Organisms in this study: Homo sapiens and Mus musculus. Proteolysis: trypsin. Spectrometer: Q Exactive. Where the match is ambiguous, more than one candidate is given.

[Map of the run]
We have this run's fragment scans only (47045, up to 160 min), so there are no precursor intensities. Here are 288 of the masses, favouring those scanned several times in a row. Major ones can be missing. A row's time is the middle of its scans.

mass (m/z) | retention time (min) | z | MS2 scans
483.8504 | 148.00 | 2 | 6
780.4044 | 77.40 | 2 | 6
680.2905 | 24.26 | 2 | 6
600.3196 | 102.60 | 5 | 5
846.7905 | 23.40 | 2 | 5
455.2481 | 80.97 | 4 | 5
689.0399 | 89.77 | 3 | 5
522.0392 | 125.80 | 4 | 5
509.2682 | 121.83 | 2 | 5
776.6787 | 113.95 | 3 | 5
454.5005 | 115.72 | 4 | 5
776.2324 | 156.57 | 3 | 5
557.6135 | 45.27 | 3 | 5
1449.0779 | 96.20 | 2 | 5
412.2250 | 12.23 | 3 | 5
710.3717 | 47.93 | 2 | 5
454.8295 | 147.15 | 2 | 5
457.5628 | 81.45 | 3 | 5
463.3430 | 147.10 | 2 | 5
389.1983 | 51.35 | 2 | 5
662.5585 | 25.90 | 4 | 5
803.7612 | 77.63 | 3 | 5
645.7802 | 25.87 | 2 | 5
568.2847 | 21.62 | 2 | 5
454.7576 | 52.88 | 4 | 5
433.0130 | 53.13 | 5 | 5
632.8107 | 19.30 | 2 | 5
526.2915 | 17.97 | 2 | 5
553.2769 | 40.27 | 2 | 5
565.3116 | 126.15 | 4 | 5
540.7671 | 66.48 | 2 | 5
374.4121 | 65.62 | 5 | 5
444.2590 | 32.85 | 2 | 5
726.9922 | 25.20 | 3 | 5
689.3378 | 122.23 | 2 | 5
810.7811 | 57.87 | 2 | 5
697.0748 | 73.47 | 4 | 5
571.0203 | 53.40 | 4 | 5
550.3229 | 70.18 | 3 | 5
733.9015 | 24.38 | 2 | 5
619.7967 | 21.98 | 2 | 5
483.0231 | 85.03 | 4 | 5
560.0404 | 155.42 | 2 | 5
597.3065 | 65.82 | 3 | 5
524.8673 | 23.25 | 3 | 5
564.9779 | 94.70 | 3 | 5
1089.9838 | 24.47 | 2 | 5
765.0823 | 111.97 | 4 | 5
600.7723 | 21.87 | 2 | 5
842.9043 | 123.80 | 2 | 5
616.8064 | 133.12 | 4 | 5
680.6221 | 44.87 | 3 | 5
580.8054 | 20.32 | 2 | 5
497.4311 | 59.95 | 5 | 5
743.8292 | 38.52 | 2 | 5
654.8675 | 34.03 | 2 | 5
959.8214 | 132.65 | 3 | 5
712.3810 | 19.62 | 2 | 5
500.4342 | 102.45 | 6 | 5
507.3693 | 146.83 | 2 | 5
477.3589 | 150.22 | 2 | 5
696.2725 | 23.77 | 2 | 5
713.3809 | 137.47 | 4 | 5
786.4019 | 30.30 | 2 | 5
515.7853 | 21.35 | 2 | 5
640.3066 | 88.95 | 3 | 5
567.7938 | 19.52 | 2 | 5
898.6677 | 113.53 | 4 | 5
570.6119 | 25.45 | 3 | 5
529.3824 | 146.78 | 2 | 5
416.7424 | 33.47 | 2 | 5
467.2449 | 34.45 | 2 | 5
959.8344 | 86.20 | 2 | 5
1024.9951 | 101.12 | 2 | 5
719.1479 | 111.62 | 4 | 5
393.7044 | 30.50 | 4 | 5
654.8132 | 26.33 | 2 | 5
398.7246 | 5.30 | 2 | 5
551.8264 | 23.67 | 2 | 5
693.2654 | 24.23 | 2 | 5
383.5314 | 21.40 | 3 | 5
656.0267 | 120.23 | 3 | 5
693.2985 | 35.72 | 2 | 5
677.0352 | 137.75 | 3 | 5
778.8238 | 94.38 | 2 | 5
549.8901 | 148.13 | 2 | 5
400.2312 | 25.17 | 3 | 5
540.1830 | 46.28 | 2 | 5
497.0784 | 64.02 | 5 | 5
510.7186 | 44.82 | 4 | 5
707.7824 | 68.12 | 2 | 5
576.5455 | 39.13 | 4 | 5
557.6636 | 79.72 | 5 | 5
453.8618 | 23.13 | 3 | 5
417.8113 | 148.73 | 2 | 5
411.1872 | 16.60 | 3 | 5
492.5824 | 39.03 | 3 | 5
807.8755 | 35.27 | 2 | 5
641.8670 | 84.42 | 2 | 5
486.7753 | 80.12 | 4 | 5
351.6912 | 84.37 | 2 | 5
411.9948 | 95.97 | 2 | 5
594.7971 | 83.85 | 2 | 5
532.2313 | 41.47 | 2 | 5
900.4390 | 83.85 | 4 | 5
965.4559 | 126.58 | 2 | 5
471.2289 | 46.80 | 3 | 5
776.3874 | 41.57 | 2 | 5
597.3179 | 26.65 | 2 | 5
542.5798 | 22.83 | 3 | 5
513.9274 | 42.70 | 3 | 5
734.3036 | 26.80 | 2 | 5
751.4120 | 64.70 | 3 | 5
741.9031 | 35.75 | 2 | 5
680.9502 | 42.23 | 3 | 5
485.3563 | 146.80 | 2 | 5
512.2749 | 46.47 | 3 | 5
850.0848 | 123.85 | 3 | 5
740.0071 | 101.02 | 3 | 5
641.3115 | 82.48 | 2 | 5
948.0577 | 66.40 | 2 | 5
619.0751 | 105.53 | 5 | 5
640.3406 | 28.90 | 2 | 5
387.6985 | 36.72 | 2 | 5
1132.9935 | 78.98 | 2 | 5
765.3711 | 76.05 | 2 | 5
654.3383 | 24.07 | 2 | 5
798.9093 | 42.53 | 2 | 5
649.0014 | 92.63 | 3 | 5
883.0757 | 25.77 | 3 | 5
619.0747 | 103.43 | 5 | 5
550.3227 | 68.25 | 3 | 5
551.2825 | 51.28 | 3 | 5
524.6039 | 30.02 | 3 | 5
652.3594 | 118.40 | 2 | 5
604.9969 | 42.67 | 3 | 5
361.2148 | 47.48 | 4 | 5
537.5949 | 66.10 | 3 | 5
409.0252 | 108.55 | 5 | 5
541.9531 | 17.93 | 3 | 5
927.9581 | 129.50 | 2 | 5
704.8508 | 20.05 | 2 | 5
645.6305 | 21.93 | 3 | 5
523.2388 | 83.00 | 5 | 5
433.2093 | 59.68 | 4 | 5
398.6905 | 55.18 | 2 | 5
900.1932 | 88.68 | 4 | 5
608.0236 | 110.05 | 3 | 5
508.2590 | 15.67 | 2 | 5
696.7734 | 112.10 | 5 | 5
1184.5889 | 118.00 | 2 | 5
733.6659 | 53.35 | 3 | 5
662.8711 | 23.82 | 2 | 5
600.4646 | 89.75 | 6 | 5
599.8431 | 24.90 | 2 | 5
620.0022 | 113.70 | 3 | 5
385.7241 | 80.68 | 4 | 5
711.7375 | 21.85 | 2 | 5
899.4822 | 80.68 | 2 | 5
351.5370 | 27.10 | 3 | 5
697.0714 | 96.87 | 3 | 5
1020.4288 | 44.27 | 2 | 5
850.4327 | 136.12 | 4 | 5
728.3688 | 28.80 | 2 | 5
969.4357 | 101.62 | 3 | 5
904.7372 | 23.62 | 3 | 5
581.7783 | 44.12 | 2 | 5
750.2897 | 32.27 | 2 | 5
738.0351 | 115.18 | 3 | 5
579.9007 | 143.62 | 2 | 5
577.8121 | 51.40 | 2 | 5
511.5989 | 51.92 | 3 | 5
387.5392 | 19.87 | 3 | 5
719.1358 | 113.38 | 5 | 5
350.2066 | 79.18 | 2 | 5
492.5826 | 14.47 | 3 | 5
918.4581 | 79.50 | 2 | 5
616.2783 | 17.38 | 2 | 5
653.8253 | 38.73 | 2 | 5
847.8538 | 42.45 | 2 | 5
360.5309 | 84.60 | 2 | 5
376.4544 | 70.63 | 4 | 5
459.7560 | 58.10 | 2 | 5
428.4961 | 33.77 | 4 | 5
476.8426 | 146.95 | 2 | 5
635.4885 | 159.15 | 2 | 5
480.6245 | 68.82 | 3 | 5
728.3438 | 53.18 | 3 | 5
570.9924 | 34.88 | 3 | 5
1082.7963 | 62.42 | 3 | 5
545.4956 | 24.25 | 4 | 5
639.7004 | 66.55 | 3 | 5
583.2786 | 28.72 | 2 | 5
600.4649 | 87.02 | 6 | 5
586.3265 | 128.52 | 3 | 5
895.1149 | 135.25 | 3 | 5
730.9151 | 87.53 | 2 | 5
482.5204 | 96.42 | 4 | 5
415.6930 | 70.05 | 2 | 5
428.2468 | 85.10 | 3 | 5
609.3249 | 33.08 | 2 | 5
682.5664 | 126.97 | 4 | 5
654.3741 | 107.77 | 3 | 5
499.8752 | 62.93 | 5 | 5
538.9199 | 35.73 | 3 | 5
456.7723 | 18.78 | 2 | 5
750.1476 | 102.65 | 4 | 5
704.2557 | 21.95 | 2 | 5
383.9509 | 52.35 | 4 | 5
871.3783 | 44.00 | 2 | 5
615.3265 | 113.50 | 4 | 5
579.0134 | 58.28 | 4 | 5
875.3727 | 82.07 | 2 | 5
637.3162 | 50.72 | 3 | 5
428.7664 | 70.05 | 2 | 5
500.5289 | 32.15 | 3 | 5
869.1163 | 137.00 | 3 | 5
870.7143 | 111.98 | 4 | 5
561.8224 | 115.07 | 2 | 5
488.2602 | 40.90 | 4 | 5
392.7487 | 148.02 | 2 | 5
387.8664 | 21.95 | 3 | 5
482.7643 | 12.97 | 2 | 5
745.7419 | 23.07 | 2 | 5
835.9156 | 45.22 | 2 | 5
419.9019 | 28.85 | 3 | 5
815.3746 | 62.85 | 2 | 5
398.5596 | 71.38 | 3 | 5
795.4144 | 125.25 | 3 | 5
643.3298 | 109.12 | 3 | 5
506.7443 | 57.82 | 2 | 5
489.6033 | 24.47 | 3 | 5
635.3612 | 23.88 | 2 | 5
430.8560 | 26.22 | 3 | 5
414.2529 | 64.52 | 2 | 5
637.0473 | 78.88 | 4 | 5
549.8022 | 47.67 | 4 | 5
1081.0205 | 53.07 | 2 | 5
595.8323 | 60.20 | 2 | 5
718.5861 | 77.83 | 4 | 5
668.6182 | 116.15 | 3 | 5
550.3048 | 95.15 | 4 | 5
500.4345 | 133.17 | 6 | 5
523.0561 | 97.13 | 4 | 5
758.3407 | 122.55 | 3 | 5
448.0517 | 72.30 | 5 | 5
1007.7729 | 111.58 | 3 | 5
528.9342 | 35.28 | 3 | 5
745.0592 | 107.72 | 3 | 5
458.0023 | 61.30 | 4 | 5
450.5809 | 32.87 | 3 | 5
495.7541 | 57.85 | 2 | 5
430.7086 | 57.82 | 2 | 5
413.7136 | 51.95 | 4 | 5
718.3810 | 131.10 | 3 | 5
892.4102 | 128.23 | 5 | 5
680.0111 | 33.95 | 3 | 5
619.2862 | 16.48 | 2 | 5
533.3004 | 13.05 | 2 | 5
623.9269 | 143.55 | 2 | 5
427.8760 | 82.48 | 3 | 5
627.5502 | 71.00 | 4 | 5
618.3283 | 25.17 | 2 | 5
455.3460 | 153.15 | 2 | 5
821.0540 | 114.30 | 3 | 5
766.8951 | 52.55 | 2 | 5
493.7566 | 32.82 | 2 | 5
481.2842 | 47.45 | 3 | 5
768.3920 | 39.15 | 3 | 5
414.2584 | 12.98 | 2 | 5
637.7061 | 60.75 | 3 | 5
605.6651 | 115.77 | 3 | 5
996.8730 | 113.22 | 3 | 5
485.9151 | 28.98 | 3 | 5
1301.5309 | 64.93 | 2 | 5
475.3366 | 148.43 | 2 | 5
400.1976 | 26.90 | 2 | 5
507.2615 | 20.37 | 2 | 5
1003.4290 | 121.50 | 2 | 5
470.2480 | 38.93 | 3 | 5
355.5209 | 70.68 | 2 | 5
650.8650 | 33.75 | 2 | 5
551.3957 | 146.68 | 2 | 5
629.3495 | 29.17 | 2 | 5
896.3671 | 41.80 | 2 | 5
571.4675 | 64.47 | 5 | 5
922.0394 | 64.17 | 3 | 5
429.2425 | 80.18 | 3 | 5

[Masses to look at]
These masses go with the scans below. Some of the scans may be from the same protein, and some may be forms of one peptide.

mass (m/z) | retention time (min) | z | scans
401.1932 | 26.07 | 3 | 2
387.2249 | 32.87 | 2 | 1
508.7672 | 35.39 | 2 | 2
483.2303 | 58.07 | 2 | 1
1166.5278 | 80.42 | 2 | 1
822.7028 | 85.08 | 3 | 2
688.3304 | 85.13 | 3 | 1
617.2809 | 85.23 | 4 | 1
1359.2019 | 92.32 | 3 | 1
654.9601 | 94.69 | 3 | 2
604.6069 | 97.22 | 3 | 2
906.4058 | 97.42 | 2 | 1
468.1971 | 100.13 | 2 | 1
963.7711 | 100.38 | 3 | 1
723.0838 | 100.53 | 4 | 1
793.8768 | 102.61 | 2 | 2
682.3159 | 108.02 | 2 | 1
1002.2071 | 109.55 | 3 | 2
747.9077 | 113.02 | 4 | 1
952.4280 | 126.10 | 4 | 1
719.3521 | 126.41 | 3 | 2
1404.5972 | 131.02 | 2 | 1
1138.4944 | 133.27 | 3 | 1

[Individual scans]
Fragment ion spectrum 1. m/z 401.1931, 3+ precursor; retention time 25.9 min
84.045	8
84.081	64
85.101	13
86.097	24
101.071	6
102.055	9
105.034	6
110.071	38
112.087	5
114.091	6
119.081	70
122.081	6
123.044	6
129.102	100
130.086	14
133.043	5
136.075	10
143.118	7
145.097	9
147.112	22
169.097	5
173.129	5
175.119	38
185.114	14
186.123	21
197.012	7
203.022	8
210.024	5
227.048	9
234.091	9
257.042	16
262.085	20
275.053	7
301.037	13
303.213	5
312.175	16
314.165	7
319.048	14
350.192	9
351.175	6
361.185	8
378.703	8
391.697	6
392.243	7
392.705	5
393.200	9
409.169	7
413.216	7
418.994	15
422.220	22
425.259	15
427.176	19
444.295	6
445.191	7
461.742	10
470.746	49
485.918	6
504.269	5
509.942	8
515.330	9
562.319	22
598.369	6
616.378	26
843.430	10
Assignments: 175.119 y1; 312.175 y2; 425.259 y3; 562.319 y4; 350.192 y5^2; 378.703 y6^2; 843.430 y7; 422.220 y7^2; 470.746 y8^2; 314.165 y8^3; 262.085 b2; 413.216 y7-H2O^2; 461.742 y8-H2O^2; 234.091 a2; 86.097 imm. L/I; 110.071 imm. H; 112.087 imm. R-NH3; 133.043 imm. C(cam)
Sequence: TC(+57.02)PSGHHLHR (99%)
Source protein: Latent-transforming growth factor beta-binding protein 4 (LTBP4, Q8N2S1)

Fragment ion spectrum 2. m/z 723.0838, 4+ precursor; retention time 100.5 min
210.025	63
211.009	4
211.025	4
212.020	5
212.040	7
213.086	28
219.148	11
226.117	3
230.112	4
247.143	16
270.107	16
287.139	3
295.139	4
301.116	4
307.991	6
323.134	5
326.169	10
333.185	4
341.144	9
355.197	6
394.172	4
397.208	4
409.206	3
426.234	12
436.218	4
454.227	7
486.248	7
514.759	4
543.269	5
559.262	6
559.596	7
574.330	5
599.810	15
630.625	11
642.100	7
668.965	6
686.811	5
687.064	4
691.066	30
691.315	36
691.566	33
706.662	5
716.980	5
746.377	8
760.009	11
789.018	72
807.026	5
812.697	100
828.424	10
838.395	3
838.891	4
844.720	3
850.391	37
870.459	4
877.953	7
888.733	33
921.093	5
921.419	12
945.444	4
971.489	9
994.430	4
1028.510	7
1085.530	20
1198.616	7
Assignments: 945.444 y9; 838.395 y14^2; 559.262 y14^3; 630.625 y16^3; 668.965 y17^3; 706.662 y18^3; 760.009 y19^3; 789.018 y20^3; 812.697 y21^3; 850.391 y22^3; 888.733 y23^3; 921.093 y24^3; 691.066 y24^4; 226.117 b3; 341.144 b4; 454.227 b5; 994.430 y17-NH3^2; 323.134 b4-H2O; 436.218 b5-H2O; 426.234 a5; 213.086 internal PD; 270.107 internal GPD; 326.169 internal PDL; 397.208 internal PDLA; 559.596 y14^3 iso1; 691.315 y24^4 iso1; 691.566 y24^4 iso2; 838.891 y14^2 iso1; 921.419 y24^3 iso1
Sequence: AGPDLASC(+57.02)LDVDEC(+57.02)RERGPALC(+57.02)GSQR (90%)
Source protein: Latent-transforming growth factor beta-binding protein 4 (LTBP4, Q8N2S1)

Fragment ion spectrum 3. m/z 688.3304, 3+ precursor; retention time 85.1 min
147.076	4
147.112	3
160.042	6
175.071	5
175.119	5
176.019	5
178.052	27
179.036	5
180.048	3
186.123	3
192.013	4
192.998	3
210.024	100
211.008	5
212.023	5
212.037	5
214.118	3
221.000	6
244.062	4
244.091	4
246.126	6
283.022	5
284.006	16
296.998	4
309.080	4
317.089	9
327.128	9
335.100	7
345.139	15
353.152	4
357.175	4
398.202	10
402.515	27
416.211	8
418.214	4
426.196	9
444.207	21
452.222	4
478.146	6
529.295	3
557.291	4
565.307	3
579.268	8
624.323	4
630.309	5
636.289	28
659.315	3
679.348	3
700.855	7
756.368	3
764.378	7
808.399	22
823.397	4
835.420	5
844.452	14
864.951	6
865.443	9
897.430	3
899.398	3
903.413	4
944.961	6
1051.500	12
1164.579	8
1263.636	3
Assignments: 175.119 y1; 579.268 y4; 636.289 y5; 764.378 y6; 835.420 y7; 418.214 y7^2; 1051.500 y9; 1164.579 y10; 1263.636 y11; 700.855 y12^2; 808.399 y14^2; 864.951 y15^2; 944.961 y16^2; 630.309 y16^3; 659.315 y17^3; 175.071 b2; 335.100 b3; 899.398 b8; 756.368 y13-NH3^2; 317.089 b3-H2O; 147.076 a2; 353.152 internal SQH; 416.211 internal SEAK; 452.222 internal SQHV
Sequence: SSC(+57.02)ISQHVISEAKGPC(+57.02)FR (99%)
Source protein: Latent-transforming growth factor beta-binding protein 4 (LTBP4, Q8N2S1)

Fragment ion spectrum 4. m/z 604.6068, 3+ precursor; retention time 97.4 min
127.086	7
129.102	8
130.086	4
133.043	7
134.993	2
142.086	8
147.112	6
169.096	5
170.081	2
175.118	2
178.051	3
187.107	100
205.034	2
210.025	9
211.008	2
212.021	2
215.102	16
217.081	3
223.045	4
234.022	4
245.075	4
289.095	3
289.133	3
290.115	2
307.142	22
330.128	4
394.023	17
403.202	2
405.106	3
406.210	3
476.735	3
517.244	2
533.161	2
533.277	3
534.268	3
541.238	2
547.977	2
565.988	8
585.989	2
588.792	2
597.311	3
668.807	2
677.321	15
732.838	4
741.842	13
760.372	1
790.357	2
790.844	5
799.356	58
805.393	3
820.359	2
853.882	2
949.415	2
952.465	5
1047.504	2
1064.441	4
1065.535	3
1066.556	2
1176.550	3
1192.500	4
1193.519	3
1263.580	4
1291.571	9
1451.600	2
Assignments: 147.112 y1; 307.142 y2; 406.210 y3; 534.268 y4; 805.393 y6; 403.202 y6^2; 952.465 y7; 476.735 y7^2; 533.277 y8^2; 597.311 y9^2; 677.321 y10^2; 741.842 y11^2; 799.356 y12^2; 215.102 b2; 330.128 b3; 129.102 y1-H2O; 130.086 y1-NH3; 289.133 y2-H2O; 290.115 y2-NH3; 517.244 y4-NH3; 588.792 y9-NH3^2; 668.807 y10-NH3^2; 732.838 y11-H2O^2; 790.357 y12-H2O^2; 790.844 y12-NH3^2; 187.107 a2; 217.081 internal DE-CO; 245.075 internal DE; 289.095 internal C(+57.02)Q; 405.106 internal DEC(+57.02); 533.161 internal DEC(+57.02)Q; 133.043 imm. C(cam)
Sequence: DVDEC(+57.02)QLFRDQVC(+57.02)K (99%)
Source protein: Latent-transforming growth factor beta-binding protein 4 (LTBP4, Q8N2S1)

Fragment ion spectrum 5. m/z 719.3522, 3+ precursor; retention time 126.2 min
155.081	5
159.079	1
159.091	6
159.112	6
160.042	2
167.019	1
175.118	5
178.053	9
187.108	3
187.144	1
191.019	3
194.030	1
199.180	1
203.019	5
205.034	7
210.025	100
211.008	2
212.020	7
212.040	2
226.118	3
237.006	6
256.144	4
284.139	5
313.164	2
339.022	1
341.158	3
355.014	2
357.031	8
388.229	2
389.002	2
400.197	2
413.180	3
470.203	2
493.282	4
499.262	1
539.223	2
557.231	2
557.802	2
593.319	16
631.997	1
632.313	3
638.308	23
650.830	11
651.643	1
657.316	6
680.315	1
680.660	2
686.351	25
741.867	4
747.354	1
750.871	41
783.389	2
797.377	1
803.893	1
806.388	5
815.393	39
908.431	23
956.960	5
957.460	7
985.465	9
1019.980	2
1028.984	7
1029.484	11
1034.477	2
Assignments: 175.118 y1; 388.229 y4; 493.282 y10^2; 557.802 y11^2; 593.319 y12^2; 650.830 y13^2; 686.351 y14^2; 750.871 y15^2; 815.393 y16^2; 908.431 y17^2; 956.960 y18^2; 638.308 y18^3; 985.465 y19^2; 657.316 y19^3; 1028.984 y20^2; 187.108 b2; 499.262 y5-H2O; 741.867 y15-H2O^2; 806.388 y16-H2O^2; 1019.980 y20-H2O^2; 226.118 b3-H2O; 159.112 a2; 155.081 internal GP; 256.144 internal PW-CO; 284.139 internal PW; 341.158 internal GPW; 413.180 internal PWE; 470.203 internal GPWE; 159.091 imm. W; 957.460 y18^2 iso1; 1029.484 y20^2 iso1
Sequence: VSGPWEEADAEAVARAEAAAR (99%)
Source protein: Latent-transforming growth factor beta-binding protein 4 (LTBP4, Q8N2S1)

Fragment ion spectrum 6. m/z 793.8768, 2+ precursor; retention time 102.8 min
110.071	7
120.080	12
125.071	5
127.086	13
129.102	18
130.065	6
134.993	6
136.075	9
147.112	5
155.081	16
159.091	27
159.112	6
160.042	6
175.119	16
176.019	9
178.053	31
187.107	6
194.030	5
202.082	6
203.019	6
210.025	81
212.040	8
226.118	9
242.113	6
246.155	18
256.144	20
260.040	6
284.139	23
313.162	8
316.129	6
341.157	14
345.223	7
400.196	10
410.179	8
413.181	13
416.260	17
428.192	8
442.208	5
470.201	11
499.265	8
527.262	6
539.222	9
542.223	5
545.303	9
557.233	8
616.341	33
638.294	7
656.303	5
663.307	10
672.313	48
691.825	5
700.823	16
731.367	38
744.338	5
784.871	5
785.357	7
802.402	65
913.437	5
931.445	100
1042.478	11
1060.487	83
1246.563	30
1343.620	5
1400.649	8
Relative to scan 5, the neutral mass is about 569.30 Da lighter. The peaks in common include that scan's b2 and y1. Shifted by that mass, divided by the ion's charge: that scan's y18^2 to 672.313 (y12^2 here), y19^2 to 700.823 (y13^2 here), y20^2 to 744.338 (y14^2 here).
Assignments: 175.119 y1; 246.155 y2; 345.223 y3; 416.260 y4; 545.303 y5; 616.341 y6; 731.367 y7; 802.402 y8; 931.445 y9; 1060.487 y10; 1246.563 y11; 1343.620 y12; 672.313 y12^2; 1400.649 y13; 700.823 y13^2; 744.338 y14^2; 187.107 b2; 527.262 b5; 656.303 b6; 913.437 y9-H2O; 1042.478 y10-H2O; 663.307 y12-H2O^2; 691.825 y13-H2O^2; 226.118 b3-H2O; 638.294 b6-H2O; 159.112 a2; 499.265 a5; 784.871 parent-H2O^2; 127.086 internal GP-CO; 155.081 internal GP; 242.113 internal SGP; 256.144 internal PW-CO; 284.139 internal PW; 316.129 internal WE; 341.157 internal GPW; 413.181 internal PWE; 428.192 internal SGPW; 470.201 internal GPWE; 542.223 internal PWEE; 159.091 imm. W
Sequence: VSGPWEEADAEAVAR (99%)
Source protein: Latent-transforming growth factor beta-binding protein 4 (LTBP4, Q8N2S1)

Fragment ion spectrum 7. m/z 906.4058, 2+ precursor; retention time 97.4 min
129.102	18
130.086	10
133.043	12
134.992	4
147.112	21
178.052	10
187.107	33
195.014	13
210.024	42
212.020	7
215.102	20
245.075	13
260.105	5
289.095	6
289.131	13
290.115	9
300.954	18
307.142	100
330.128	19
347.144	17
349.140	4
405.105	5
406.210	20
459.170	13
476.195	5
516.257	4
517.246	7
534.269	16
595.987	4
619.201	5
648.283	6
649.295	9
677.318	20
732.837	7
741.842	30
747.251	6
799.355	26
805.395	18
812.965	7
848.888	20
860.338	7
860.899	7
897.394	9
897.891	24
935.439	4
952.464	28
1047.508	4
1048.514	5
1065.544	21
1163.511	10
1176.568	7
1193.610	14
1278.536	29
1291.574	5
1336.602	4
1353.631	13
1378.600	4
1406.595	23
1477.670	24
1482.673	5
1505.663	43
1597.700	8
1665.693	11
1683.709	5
The same neutral mass as scan 4, at another charge and at about the same time. Shared peaks include that scan's y2, y3, y4, y6, y7, y10^2, y11^2 and y12^2.
Assignments: 147.112 y1; 307.142 y2; 406.210 y3; 534.269 y4; 649.295 y5; 805.395 y6; 952.464 y7; 1065.544 y8; 1193.610 y9; 1353.631 y10; 677.318 y10^2; 1482.673 y11; 741.842 y11^2; 1597.700 y12; 799.355 y12^2; 848.888 y13^2; 215.102 b2; 330.128 b3; 459.170 b4; 619.201 b5; 747.251 b6; 860.338 b7; 1163.511 b9; 1278.536 b10; 1406.595 b11; 1505.663 b12; 1665.693 b13; 129.102 y1-H2O; 130.086 y1-NH3; 289.131 y2-H2O; 290.115 y2-NH3; 516.257 y4-H2O; 517.246 y4-NH3; 935.439 y7-NH3; 1048.514 y8-NH3; 1176.568 y9-NH3; 1336.602 y10-NH3; 732.837 y11-H2O^2; 187.107 a2; 1378.600 a11; 1477.670 a12; 897.394 parent-H2O^2; 897.891 parent-NH3^2; 245.075 internal DE; 260.105 internal VC(+57.02); 289.095 internal C(+57.02)Q; 405.105 internal DEC(+57.02); 133.043 imm. C(cam)
Sequence: DVDEC(+57.02)QLFRDQVC(+57.02)K (99%)
Source protein: Latent-transforming growth factor beta-binding protein 4 (LTBP4, Q8N2S1)

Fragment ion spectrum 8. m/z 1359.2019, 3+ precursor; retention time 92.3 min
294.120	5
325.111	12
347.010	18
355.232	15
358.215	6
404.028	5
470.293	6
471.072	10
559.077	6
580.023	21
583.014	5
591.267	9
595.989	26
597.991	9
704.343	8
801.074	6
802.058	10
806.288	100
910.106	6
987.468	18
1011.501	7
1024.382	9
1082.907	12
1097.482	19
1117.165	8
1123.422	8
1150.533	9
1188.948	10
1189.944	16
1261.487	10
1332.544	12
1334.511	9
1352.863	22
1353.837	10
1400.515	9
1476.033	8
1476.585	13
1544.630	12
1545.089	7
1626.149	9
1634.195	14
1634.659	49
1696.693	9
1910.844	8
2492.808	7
Assignments: 591.267 y5; 704.343 y6; 987.468 y9; 1150.533 y10; 1696.693 y14; 806.288 b6; 1123.422 b9; 1024.382 b18^2; 1188.948 b21^2; 1334.511 y23-NH3^2
Sequence: C(+57.02)VRDC(+57.02)DPGYHAGPEGTC(+57.02)DDVDEC(+57.02)QEYGPEIC(+57.02)GAQR via the M+3 peak (50%); else C(+57.02)VRDC(+57.02)DPGYHAGPEGTC(+57.02)DDVDEC(+57.02)Q(+0.98)EYGPEIC(+57.02)GAQR via the M+2 peak (5%); else something unlisted (45%)
Source protein: Latent-transforming growth factor beta-binding protein 4 (LTBP4, Q8N2S1), if the peptide is right

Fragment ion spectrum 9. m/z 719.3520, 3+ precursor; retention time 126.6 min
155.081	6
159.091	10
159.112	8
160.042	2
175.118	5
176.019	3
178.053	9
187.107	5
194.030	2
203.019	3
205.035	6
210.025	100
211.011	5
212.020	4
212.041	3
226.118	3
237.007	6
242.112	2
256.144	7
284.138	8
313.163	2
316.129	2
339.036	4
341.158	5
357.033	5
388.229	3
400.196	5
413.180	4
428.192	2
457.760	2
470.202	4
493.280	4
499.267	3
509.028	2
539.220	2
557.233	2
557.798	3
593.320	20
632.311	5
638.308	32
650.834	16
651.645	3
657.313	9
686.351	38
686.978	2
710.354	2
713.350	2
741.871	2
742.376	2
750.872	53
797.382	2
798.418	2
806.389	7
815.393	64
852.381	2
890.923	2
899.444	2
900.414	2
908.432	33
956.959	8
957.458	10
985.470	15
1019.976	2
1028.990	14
The same precursor as scan 5 and at about the same time. The peaks in common include scan 5's y15^2, y16^2, y17^2, y18^2, y18^3, y19^2, y19^3 and y20^2.
Assignments: 175.118 y1; 388.229 y4; 457.760 y9^2; 493.280 y10^2; 557.798 y11^2; 593.320 y12^2; 650.834 y13^2; 686.351 y14^2; 750.872 y15^2; 815.393 y16^2; 908.432 y17^2; 956.959 y18^2; 638.308 y18^3; 985.470 y19^2; 657.313 y19^3; 1028.990 y20^2; 187.107 b2; 499.267 y5-H2O; 798.418 y8-NH3; 741.871 y15-H2O^2; 806.389 y16-H2O^2; 1019.976 y20-H2O^2; 226.118 b3-H2O; 159.112 a2; 713.350 parent-H2O^3; 155.081 internal GP; 242.112 internal SGP; 256.144 internal PW-CO; 284.138 internal PW; 316.129 internal WE; 341.158 internal GPW; 413.180 internal PWE; 428.192 internal SGPW; 470.202 internal GPWE; 159.091 imm. W; 742.376 y15-H2O^2 iso1; 957.458 y18^2 iso1
Sequence: VSGPWEEADAEAVARAEAAAR (99%)
Source protein: Latent-transforming growth factor beta-binding protein 4 (LTBP4, Q8N2S1)

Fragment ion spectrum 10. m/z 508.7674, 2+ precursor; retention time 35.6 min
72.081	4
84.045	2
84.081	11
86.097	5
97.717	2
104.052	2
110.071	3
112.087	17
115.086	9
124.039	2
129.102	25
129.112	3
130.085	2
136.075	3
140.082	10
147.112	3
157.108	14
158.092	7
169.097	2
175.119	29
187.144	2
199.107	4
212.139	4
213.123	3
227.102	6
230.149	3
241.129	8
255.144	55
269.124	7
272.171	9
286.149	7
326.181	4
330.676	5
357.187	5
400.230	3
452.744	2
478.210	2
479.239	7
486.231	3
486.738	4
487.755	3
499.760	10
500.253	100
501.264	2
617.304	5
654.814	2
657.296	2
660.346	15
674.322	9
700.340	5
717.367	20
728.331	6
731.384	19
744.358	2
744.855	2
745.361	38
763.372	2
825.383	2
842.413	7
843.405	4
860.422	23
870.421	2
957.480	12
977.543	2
Assignments: 175.119 y1; 272.171 y2; 400.230 y4; 660.346 y6; 330.676 y6^2; 731.384 y7; 860.422 y8; 286.149 b2; 357.187 b3; 617.304 b5; 674.322 b6; 745.361 b7; 842.413 b8; 157.108 y1-H2O; 158.092 y1-NH3; 255.144 y2-NH3; 326.181 y3-NH3; 843.405 y8-NH3; 269.124 b2-NH3; 657.296 b6-NH3; 728.331 b7-NH3; 825.383 b8-NH3; 129.112 a1; 717.367 a7; 499.760 parent-H2O^2; 500.253 parent-NH3^2; 169.097 internal AP; 486.231 internal PYGAP; 84.045 imm. E-H2O; 112.087 imm. R-NH3; 136.075 imm. Y
Sequence: REAPYGAPR (99%)
Source protein: Latent-transforming growth factor beta-binding protein 4 (LTBP4, Q8N2S1)

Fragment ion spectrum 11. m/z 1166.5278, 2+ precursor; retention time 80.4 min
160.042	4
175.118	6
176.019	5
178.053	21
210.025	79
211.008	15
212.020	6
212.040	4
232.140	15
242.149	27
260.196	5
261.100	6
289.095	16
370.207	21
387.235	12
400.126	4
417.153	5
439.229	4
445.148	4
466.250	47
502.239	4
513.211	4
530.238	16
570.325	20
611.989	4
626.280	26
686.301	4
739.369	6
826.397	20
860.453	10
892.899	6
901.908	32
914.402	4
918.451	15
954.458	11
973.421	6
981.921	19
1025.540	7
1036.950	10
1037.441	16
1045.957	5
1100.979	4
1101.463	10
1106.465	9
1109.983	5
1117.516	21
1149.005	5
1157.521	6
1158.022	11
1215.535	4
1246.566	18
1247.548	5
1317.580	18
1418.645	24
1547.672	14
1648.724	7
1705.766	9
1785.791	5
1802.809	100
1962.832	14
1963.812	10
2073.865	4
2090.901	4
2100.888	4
Assignments: 175.118 y1; 232.140 y2; 466.250 y4; 626.280 y5; 739.369 y6; 826.397 y7; 954.458 y8; 1117.516 y9; 1246.566 y10; 1418.645 y12; 1547.672 y13; 1648.724 y14; 1705.766 y15; 1802.809 y16; 901.908 y16^2; 1962.832 y17; 981.921 y17^2; 2090.901 y18; 1045.957 y18^2; 1109.983 y19^2; 242.149 b2; 370.207 b3; 530.238 b4; 914.402 b8; 1215.535 b11; 2100.888 b18; 1785.791 y16-NH3; 892.899 y16-H2O^2; 973.421 y17-NH3^2; 2073.865 y18-NH3; 1036.950 y18-H2O^2; 1037.441 y18-NH3^2; 1100.979 y19-H2O^2; 1101.463 y19-NH3^2; 513.211 b4-NH3; 502.239 a4; 1157.521 parent-H2O^2; 1158.022 parent-NH3^2; 261.100 internal QC(+57.02)-CO; 289.095 internal QC(+57.02); 417.153 internal QQC(+57.02)
Sequence: IQQC(+57.02)PGTETAEYQSLC(+57.02)PHGR (99%)
Source protein: Latent-transforming growth factor beta-binding protein 4 (LTBP4, Q8N2S1)

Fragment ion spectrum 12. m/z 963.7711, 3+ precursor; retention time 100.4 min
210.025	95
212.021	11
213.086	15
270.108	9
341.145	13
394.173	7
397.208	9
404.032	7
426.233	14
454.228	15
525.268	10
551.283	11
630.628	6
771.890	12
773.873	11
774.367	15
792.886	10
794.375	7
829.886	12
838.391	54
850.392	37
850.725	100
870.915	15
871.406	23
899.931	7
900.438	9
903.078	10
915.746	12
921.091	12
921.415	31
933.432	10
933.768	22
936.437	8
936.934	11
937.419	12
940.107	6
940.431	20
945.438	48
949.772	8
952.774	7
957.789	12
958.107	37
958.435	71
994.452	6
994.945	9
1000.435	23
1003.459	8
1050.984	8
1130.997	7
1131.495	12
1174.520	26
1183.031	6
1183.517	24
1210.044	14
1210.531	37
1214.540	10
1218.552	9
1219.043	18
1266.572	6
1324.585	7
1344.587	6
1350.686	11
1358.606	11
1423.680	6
The same neutral mass as scan 2, in a different charge state and at about the same time. Recurring here: scan 2's b4, b5, y14^2 and y24^3.
Assignments: 551.283 y10^2; 773.873 y13^2; 838.391 y14^2; 945.438 y16^2; 1183.031 y20^2; 1218.552 y21^2; 921.091 y24^3; 341.145 b4; 454.228 b5; 525.268 b6; 1000.435 b10; 1214.540 b12; 774.367 y7-NH3; 871.406 y8-NH3; 829.886 y14-NH3^2; 936.437 y16-H2O^2; 936.934 y16-NH3^2; 994.452 y17-NH3^2; 1050.984 y18-NH3^2; 1130.997 y19-NH3^2; 1174.520 y20-NH3^2; 1210.044 y21-NH3^2; 1266.572 y22-NH3^2; 426.233 a5; 958.107 parent-NH3^3; 270.108 internal GPD; 397.208 internal PDLA; 958.435 parent-NH3^3 iso1; 1131.495 y19-NH3^2 iso1; 1219.043 y21^2 iso1
Sequence: AGPDLASC(+57.02)LDVDEC(+57.02)RERGPALC(+57.02)GSQR (90%)
Source protein: Latent-transforming growth factor beta-binding protein 4 (LTBP4, Q8N2S1)

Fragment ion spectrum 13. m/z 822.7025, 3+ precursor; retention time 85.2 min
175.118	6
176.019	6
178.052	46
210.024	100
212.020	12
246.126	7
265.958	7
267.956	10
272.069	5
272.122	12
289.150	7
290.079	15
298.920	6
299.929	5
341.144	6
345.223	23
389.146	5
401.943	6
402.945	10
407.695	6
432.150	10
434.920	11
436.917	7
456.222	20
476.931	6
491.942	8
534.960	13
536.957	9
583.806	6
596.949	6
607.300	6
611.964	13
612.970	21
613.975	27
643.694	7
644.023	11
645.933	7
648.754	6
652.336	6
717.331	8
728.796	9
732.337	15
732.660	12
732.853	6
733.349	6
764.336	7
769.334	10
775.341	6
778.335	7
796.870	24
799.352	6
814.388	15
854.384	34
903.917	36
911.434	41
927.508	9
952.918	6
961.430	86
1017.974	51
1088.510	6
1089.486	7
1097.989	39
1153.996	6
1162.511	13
Assignments: 175.118 y1; 345.223 y3; 717.331 y6; 814.388 y7; 407.695 y7^2; 911.434 y8; 456.222 y8^2; 583.806 y10^2; 652.336 y11^2; 796.870 y13^2; 854.384 y14^2; 903.917 y15^2; 961.430 y16^2; 1017.974 y17^2; 1097.989 y18^2; 1162.511 y19^2; 775.341 y19^3; 272.122 b3; 432.150 b4; 728.796 b12^2; 778.335 b13^2; 952.918 y16-NH3^2; 1089.486 y18-NH3^2; 1153.996 y19-NH3^2; 769.334 b13-H2O^2; 272.069 internal EC(+57.02)-H2O; 290.079 internal EC(+57.02); 389.146 internal C(+57.02)LD
Sequence: AAEC(+57.02)LDVDEC(+57.02)HRVPPPC(+57.02)DLGR (99%)
Source protein: Latent-transforming growth factor beta-binding protein 4 (LTBP4, Q8N2S1)

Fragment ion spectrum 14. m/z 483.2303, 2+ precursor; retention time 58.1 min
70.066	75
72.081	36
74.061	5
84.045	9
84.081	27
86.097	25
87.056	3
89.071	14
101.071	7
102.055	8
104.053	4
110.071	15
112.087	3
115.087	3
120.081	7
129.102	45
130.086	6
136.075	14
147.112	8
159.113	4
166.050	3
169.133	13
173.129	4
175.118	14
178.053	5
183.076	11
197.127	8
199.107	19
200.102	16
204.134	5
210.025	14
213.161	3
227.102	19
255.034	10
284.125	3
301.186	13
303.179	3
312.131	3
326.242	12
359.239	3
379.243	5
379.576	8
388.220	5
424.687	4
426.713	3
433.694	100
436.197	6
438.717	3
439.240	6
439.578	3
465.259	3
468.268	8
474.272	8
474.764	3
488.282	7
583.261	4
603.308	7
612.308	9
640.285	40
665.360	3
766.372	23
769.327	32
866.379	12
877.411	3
Assignments: 175.118 y1; 436.197 y3; 583.261 y4; 640.285 y5; 769.327 y6; 866.379 y7; 433.694 y7^2; 197.127 b2; 312.131 y5-NH3^2; 424.687 y7-H2O^2; 169.133 a2; 199.107 internal PE-CO; 227.102 internal PE; 284.125 internal PEG; 70.066 imm. P; 72.081 imm. V; 74.061 imm. T; 84.045 imm. E-H2O; 102.055 imm. E; 112.087 imm. R-NH3; 120.081 imm. F
Sequence: VPEGFTC(+57.02)R (99%)
Source protein: Latent-transforming growth factor beta-binding protein 4 (LTBP4, Q8N2S1)

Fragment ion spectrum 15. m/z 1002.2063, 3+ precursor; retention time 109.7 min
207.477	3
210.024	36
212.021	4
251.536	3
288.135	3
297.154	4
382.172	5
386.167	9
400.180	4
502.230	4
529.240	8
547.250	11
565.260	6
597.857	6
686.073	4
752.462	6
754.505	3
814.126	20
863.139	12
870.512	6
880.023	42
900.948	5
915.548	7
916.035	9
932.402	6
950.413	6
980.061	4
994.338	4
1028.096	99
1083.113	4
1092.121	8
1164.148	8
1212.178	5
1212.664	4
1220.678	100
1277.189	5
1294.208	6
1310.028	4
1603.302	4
Assignments: 870.512 y8; 597.857 y11^2; 752.462 y14^2; 880.023 y17^2; 915.548 y18^2; 1028.096 y20^2; 1092.121 y21^2; 1164.148 y23^2; 1220.678 y24^2; 1294.208 y25^2; 565.260 b6; 950.413 b10; 1083.113 y21-H2O^2; 400.180 b5-H2O; 547.250 b6-H2O; 932.402 b10-H2O; 297.154 internal PQA; 386.167 internal P(+15.99)GSQ
Sequence: TSAGTFP(+15.99)GSQPQAPASPVLPARPPPPPLPR (40%); else something unlisted (60%)
Source protein: Latent-transforming growth factor beta-binding protein 4 (LTBP4, Q8N2S1), if the peptide is right

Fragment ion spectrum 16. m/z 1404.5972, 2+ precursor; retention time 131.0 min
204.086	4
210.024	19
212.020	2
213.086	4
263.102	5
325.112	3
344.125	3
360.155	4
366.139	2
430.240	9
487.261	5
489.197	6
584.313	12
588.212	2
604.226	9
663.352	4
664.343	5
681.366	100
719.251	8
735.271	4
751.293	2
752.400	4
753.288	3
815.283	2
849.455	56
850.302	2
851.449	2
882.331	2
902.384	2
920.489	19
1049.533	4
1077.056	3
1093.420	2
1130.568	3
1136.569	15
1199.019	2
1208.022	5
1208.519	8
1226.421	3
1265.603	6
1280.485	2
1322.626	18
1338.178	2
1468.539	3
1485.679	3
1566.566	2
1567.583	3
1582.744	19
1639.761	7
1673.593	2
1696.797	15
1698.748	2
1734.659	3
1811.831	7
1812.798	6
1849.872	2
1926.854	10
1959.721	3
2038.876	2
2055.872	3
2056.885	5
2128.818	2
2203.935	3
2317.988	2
Assignments: 430.240 y4; 487.261 y5; 584.313 y6; 681.366 y7; 752.400 y8; 849.455 y9; 920.489 y10; 1049.533 y11; 1136.569 y12; 1265.603 y13; 1322.626 y14; 1485.679 y15; 1582.744 y16; 1639.761 y17; 1696.797 y18; 1811.831 y19; 1926.854 y20; 2055.872 y21; 2317.988 y23; 1208.022 y24^2; 263.102 b2; 753.288 b6; 882.331 b7; 1226.421 b11; 1959.721 b18; 663.352 y7-H2O; 664.343 y7-NH3; 2038.876 y21-NH3; 1199.019 y24-H2O^2; 588.212 b5-H2O; 735.271 b6-H2O; 1468.539 b13-H2O; 213.086 internal PD; 344.125 internal DMP; 360.155 internal PDF; 489.197 internal PDFE; 604.226 internal PDFED; 719.251 internal PDFEDD; 1208.519 y24^2 iso1; 2056.885 y21 iso1
Sequence: FDMPDFEDDGGPYGESEAPAPPGPGTR (99%)
Source protein: Latent-transforming growth factor beta-binding protein 4 (LTBP4, Q8N2S1)

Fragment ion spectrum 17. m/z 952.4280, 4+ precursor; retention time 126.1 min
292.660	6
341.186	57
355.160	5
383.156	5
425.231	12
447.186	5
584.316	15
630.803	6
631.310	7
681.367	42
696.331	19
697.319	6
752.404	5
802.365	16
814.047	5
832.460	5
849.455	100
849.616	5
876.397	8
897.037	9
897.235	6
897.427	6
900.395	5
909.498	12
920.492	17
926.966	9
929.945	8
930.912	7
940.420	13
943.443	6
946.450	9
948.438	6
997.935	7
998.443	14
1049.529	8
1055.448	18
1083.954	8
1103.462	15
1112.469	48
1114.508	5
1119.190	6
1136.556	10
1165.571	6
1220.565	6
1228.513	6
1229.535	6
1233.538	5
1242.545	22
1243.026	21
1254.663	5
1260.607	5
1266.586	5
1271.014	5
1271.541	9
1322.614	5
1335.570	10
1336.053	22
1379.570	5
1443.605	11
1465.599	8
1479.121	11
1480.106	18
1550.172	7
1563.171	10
Assignments: 584.316 y6; 292.660 y6^2; 681.367 y7; 341.186 y7^2; 752.404 y8; 849.455 y9; 425.231 y9^2; 920.492 y10; 1049.529 y11; 1136.556 y12; 1322.614 y14; 1260.607 b11; 630.803 b11^2; 696.331 b12^2; 802.365 b14^2; 940.420 b16^2; 997.935 b17^2; 1055.448 b18^2; 1083.954 b19^2; 1112.469 b20^2; 1242.545 b22^2; 1335.570 b24^2; 1443.605 b26^2; 1479.121 b27^2; 1563.171 b29^2; 1103.462 b20-H2O^2; 1233.538 b22-H2O^2; 447.186 internal PYGE; 631.310 b11^2 iso1; 998.443 b17^2 iso1
Sequence: REAPYGAPRFDMPDFEDDGGPYGESEAPAPPGPGTR via the M+1 peak (90%)
Source protein: Latent-transforming growth factor beta-binding protein 4 (LTBP4, Q8N2S1)

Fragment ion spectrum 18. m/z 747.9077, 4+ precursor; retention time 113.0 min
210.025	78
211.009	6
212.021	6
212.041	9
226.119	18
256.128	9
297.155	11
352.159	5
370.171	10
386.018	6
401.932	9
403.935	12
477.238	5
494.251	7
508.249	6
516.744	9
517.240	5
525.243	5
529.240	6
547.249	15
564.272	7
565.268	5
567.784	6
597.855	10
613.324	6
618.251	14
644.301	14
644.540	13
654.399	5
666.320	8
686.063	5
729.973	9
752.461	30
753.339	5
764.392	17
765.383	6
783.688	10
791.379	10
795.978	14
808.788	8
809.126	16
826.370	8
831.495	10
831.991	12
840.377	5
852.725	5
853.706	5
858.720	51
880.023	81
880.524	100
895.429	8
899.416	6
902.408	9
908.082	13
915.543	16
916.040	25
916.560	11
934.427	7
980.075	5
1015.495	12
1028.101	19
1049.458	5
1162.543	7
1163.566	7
Assignments: 597.855 y11^2; 654.399 y12^2; 752.461 y14^2; 795.978 y15^2; 831.495 y16^2; 880.023 y17^2; 915.543 y18^2; 1028.101 y20^2; 808.788 y24^3; 565.268 b6; 934.427 b10; 547.249 b6-H2O; 644.301 b7-H2O; 256.128 internal PAS; 297.155 internal PQA; 370.171 internal PGSQ; 809.126 y24^3 iso1; 831.991 y16^2 iso1; 880.524 y17^2 iso1; 916.040 y18^2 iso1
Sequence: TSAGTFPGSQPQAPASPVLPARPPPPPLPR (90%)
Source protein: Latent-transforming growth factor beta-binding protein 4 (LTBP4, Q8N2S1)
Likely also present: KEKEEEELFPESERPEMLSEQEHMSISGSSAR (5+, m/z 747.95): 564.272 y6; 764.392 y8; 895.429 y9; 902.408 b7; 1015.495 b8

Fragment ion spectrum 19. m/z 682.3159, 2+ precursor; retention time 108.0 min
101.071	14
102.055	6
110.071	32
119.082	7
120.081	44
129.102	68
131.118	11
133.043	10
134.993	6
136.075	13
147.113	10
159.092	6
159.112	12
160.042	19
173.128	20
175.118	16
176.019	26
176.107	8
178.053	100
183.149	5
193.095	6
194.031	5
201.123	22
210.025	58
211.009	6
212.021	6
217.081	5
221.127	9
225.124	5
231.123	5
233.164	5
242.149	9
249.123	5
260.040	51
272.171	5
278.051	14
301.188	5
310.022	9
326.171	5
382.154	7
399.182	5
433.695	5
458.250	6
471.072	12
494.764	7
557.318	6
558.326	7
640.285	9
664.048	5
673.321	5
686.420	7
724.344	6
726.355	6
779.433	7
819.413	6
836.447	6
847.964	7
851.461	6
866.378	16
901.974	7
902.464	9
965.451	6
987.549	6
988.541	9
Assignments: 175.118 y1; 640.285 y5; 866.378 y7; 433.695 y7^2; 965.451 y8; 399.182 b3; 724.344 b6; 382.154 b3-NH3; 102.055 imm. E; 120.081 imm. F; 133.043 imm. C(cam)
Sequence: C(+39.99)VRVPEGFTC(+57.02)R (40%); else something unlisted (60%)
Source protein: Latent-transforming growth factor beta-binding protein 4 (LTBP4, Q8N2S1), if the peptide is right

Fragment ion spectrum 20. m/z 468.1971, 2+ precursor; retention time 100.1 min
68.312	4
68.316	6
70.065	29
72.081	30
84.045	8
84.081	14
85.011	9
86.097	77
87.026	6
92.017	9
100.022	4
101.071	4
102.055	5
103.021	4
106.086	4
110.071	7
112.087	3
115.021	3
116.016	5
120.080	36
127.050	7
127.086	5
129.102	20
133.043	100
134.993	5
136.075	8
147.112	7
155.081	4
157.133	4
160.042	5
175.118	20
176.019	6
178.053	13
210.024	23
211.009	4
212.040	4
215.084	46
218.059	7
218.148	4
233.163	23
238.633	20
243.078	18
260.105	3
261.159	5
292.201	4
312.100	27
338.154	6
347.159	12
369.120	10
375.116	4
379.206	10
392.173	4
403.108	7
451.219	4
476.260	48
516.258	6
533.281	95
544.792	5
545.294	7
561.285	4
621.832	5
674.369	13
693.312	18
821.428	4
Assignments: 175.118 y1; 379.206 y3; 476.260 y4; 238.633 y4^2; 533.281 y5; 693.312 y6; 347.159 y6^2; 243.078 b2; 403.108 b3; 516.258 y5-NH3; 116.016 a1; 215.084 a2; 375.116 a3; 127.086 internal GP-CO; 155.081 internal GP; 218.059 internal C(+57.02)G; 260.105 internal VC(+57.02); 70.065 imm. P; 72.081 imm. V; 112.087 imm. R-NH3; 120.080 imm. F; 133.043 imm. C(cam)
Sequence: C(+39.99)VC(+57.02)GPGFR (70%); else something unlisted (30%)
Source protein: Latent-transforming growth factor beta-binding protein 4 (LTBP4, Q8N2S1), if the peptide is right

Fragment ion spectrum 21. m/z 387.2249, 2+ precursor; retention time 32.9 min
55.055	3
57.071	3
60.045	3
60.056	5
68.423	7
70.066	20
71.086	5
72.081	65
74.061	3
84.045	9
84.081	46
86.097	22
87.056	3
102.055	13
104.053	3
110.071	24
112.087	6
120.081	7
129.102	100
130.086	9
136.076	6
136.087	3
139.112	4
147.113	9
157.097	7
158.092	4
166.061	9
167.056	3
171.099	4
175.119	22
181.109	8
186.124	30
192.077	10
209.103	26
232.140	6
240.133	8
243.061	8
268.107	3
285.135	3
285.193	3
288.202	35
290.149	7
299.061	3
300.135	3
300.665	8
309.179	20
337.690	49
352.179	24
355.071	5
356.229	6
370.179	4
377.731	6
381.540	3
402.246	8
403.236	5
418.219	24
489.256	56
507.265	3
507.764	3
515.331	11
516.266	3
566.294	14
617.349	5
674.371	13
Assignments: 175.119 y1; 232.140 y2; 418.219 y3; 489.256 y4; 617.349 y5; 309.179 y5^2; 674.371 y6; 337.690 y6^2; 157.097 b2; 285.193 b3; 356.229 b4; 158.092 y1-NH3; 300.665 y5-NH3^2; 129.102 a2; 186.124 internal GK; 72.081 imm. V; 84.081 imm. K-NH3; 112.087 imm. R-NH3
Sequence: VGKAWGR (99%)
Source protein: Latent-transforming growth factor beta-binding protein 4 (LTBP4, Q8N2S1)

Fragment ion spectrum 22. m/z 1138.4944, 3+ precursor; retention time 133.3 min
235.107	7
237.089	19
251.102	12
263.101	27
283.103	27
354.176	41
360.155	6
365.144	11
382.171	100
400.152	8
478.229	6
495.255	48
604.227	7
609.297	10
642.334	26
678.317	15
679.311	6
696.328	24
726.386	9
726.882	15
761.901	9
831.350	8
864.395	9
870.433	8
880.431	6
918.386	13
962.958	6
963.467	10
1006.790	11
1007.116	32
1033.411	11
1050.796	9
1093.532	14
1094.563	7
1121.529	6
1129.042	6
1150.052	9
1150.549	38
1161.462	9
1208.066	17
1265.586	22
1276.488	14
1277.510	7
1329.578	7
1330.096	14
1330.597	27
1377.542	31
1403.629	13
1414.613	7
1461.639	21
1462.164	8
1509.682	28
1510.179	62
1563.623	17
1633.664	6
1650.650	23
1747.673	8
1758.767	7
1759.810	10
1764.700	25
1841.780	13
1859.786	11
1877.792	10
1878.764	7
Assignments: 642.334 y11^2; 726.386 y13^2; 761.901 y14^2; 962.958 y18^2; 1121.529 y21^2; 1150.052 y22^2; 1329.578 y25^2; 263.101 b2; 235.107 a2; 726.882 y13^2 iso1; 963.467 y18^2 iso1; 1150.549 y22^2 iso1
Sequence: FDMPDFEDDGGPYGESEAPAPPGPGTRWPYR via the M+3 peak (90%)
Source protein: Latent-transforming growth factor beta-binding protein 4 (LTBP4, Q8N2S1)

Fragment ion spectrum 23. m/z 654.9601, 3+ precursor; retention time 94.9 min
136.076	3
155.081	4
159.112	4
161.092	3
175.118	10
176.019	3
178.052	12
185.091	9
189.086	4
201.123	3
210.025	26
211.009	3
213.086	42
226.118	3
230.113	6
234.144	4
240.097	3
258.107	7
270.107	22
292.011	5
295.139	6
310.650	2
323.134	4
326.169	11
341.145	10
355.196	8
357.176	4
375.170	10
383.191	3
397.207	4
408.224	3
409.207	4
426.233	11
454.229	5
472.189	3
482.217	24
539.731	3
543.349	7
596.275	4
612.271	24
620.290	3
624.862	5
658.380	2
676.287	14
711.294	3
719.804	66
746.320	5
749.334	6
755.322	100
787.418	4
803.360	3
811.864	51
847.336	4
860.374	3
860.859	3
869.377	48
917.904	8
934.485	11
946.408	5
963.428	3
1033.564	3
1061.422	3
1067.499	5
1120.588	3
Compared with scan 12, the neutral mass is about 926.43 Da lighter. Recurring here: that scan's b4 and b5. Shifted by that mass, divided by the ion's charge: scan 12's y13^2 to 310.650 (y4^2 here), y14^2 to 375.170 (y5^2 here), y16^2 to 482.217 (y7^2 here), y20^2 to 719.804 (y11^2 here), y21^2 to 755.322 (y12^2 here).
Assignments: 175.118 y1; 620.290 y4; 310.650 y4^2; 749.334 y5; 375.170 y5^2; 963.428 y7; 482.217 y7^2; 539.731 y8^2; 596.275 y9^2; 676.287 y10^2; 719.804 y11^2; 755.322 y12^2; 811.864 y13^2; 869.377 y14^2; 917.904 y15^2; 612.271 y15^3; 946.408 y16^2; 226.118 b3; 341.145 b4; 454.229 b5; 847.336 y6-NH3; 1061.422 y8-NH3; 711.294 y11-NH3^2; 746.320 y12-H2O^2; 860.374 y14-H2O^2; 860.859 y14-NH3^2; 323.134 b4-H2O; 426.233 a5; 155.081 internal GP; 185.091 internal PD-CO; 213.086 internal PD; 270.107 internal GPD; 326.169 internal PDL; 383.191 internal GPDL; 397.207 internal PDLA
Sequence: AGPDLASC(+57.02)LDVDEC(+57.02)RER (99%)
Source protein: Latent-transforming growth factor beta-binding protein 4 (LTBP4, Q8N2S1)

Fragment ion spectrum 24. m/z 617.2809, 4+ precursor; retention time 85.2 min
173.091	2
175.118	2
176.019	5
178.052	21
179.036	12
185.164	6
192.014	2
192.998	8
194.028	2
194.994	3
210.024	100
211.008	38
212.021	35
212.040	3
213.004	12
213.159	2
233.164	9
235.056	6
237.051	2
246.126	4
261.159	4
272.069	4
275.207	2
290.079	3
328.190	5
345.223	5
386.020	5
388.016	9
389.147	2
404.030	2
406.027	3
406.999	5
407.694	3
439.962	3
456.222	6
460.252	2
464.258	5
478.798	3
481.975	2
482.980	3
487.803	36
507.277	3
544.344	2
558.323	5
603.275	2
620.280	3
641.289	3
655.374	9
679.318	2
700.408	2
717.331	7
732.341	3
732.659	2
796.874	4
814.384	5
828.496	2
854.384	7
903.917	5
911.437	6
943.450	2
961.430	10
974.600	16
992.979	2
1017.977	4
Same neutral mass as scan 13, at another charge and at about the same time. Shared peaks include that scan's y7^2, y8, y8^2, y13^2, y14^2, y15^2, y16^2 and y17^2.
Assignments: 175.118 y1; 345.223 y3; 460.252 y4; 620.280 y5; 717.331 y6; 814.384 y7; 407.694 y7^2; 911.437 y8; 456.222 y8^2; 796.874 y13^2; 854.384 y14^2; 903.917 y15^2; 961.430 y16^2; 641.289 y16^3; 1017.977 y17^2
Sequence: AAEC(+57.02)LDVDEC(+57.02)HRVPPPC(+57.02)DLGR (99%)
Source protein: Latent-transforming growth factor beta-binding protein 4 (LTBP4, Q8N2S1)

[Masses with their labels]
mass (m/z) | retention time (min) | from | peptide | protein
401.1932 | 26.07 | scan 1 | TC(+57.02)PSGHHLHR | LTBP4
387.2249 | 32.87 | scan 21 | VGKAWGR | LTBP4
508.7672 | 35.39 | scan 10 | REAPYGAPR | LTBP4
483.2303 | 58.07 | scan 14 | VPEGFTC(+57.02)R | LTBP4
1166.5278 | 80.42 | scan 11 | IQQC(+57.02)PGTETAEYQSLC(+57.02)PHGR | LTBP4
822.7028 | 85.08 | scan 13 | AAEC(+57.02)LDVDEC(+57.02)HRVPPPC(+57.02)DLGR | LTBP4
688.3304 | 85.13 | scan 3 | SSC(+57.02)ISQHVISEAKGPC(+57.02)FR | LTBP4
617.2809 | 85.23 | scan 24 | AAEC(+57.02)LDVDEC(+57.02)HRVPPPC(+57.02)DLGR | LTBP4
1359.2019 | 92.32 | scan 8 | C(+57.02)VRDC(+57.02)DPGYHAGPEGTC(+57.02)DDVDEC(+57.02)QEYGPEIC(+57.02)GAQR via the M+3 peak (uncertain) | LTBP4, if the peptide is right
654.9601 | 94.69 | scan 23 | AGPDLASC(+57.02)LDVDEC(+57.02)RER | LTBP4
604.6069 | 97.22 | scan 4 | DVDEC(+57.02)QLFRDQVC(+57.02)K | LTBP4
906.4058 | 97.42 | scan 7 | DVDEC(+57.02)QLFRDQVC(+57.02)K | LTBP4
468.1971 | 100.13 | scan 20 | C(+39.99)VC(+57.02)GPGFR (uncertain) | LTBP4, if the peptide is right
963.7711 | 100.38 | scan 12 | AGPDLASC(+57.02)LDVDEC(+57.02)RERGPALC(+57.02)GSQR | LTBP4
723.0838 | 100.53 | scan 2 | AGPDLASC(+57.02)LDVDEC(+57.02)RERGPALC(+57.02)GSQR | LTBP4
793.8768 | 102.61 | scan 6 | VSGPWEEADAEAVAR | LTBP4
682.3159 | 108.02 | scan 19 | C(+39.99)VRVPEGFTC(+57.02)R (only a guess) | LTBP4, if the peptide is right
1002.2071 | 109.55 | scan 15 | TSAGTFP(+15.99)GSQPQAPASPVLPARPPPPPLPR (only a guess) | LTBP4, if the peptide is right
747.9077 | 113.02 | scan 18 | TSAGTFPGSQPQAPASPVLPARPPPPPLPR | LTBP4
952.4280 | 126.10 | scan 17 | REAPYGAPRFDMPDFEDDGGPYGESEAPAPPGPGTR via the M+1 peak | LTBP4
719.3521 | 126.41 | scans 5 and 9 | VSGPWEEADAEAVARAEAAAR | LTBP4
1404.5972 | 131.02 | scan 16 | FDMPDFEDDGGPYGESEAPAPPGPGTR | LTBP4
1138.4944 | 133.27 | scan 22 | FDMPDFEDDGGPYGESEAPAPPGPGTRWPYR via the M+3 peak | LTBP4

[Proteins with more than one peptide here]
- Scans 1, 2, 3, 4, 5, 6, 7, 9, 10, 11, 12, 13, 14, 16, 17, 18, 21, 22, 23 and 24: 16 peptides of Latent-transforming growth factor beta-binding protein 4 (LTBP4, Q8N2S1). These scans cover residues 240-260, 394-411, 436-442, 624-644, 820-829, 952-977, 1137-1166, 1220-1239, 1253-1266, 1462-1501 and 1551-1558 of its 1624 residues. Scans 8, 15, 19 and 20 may belong here too.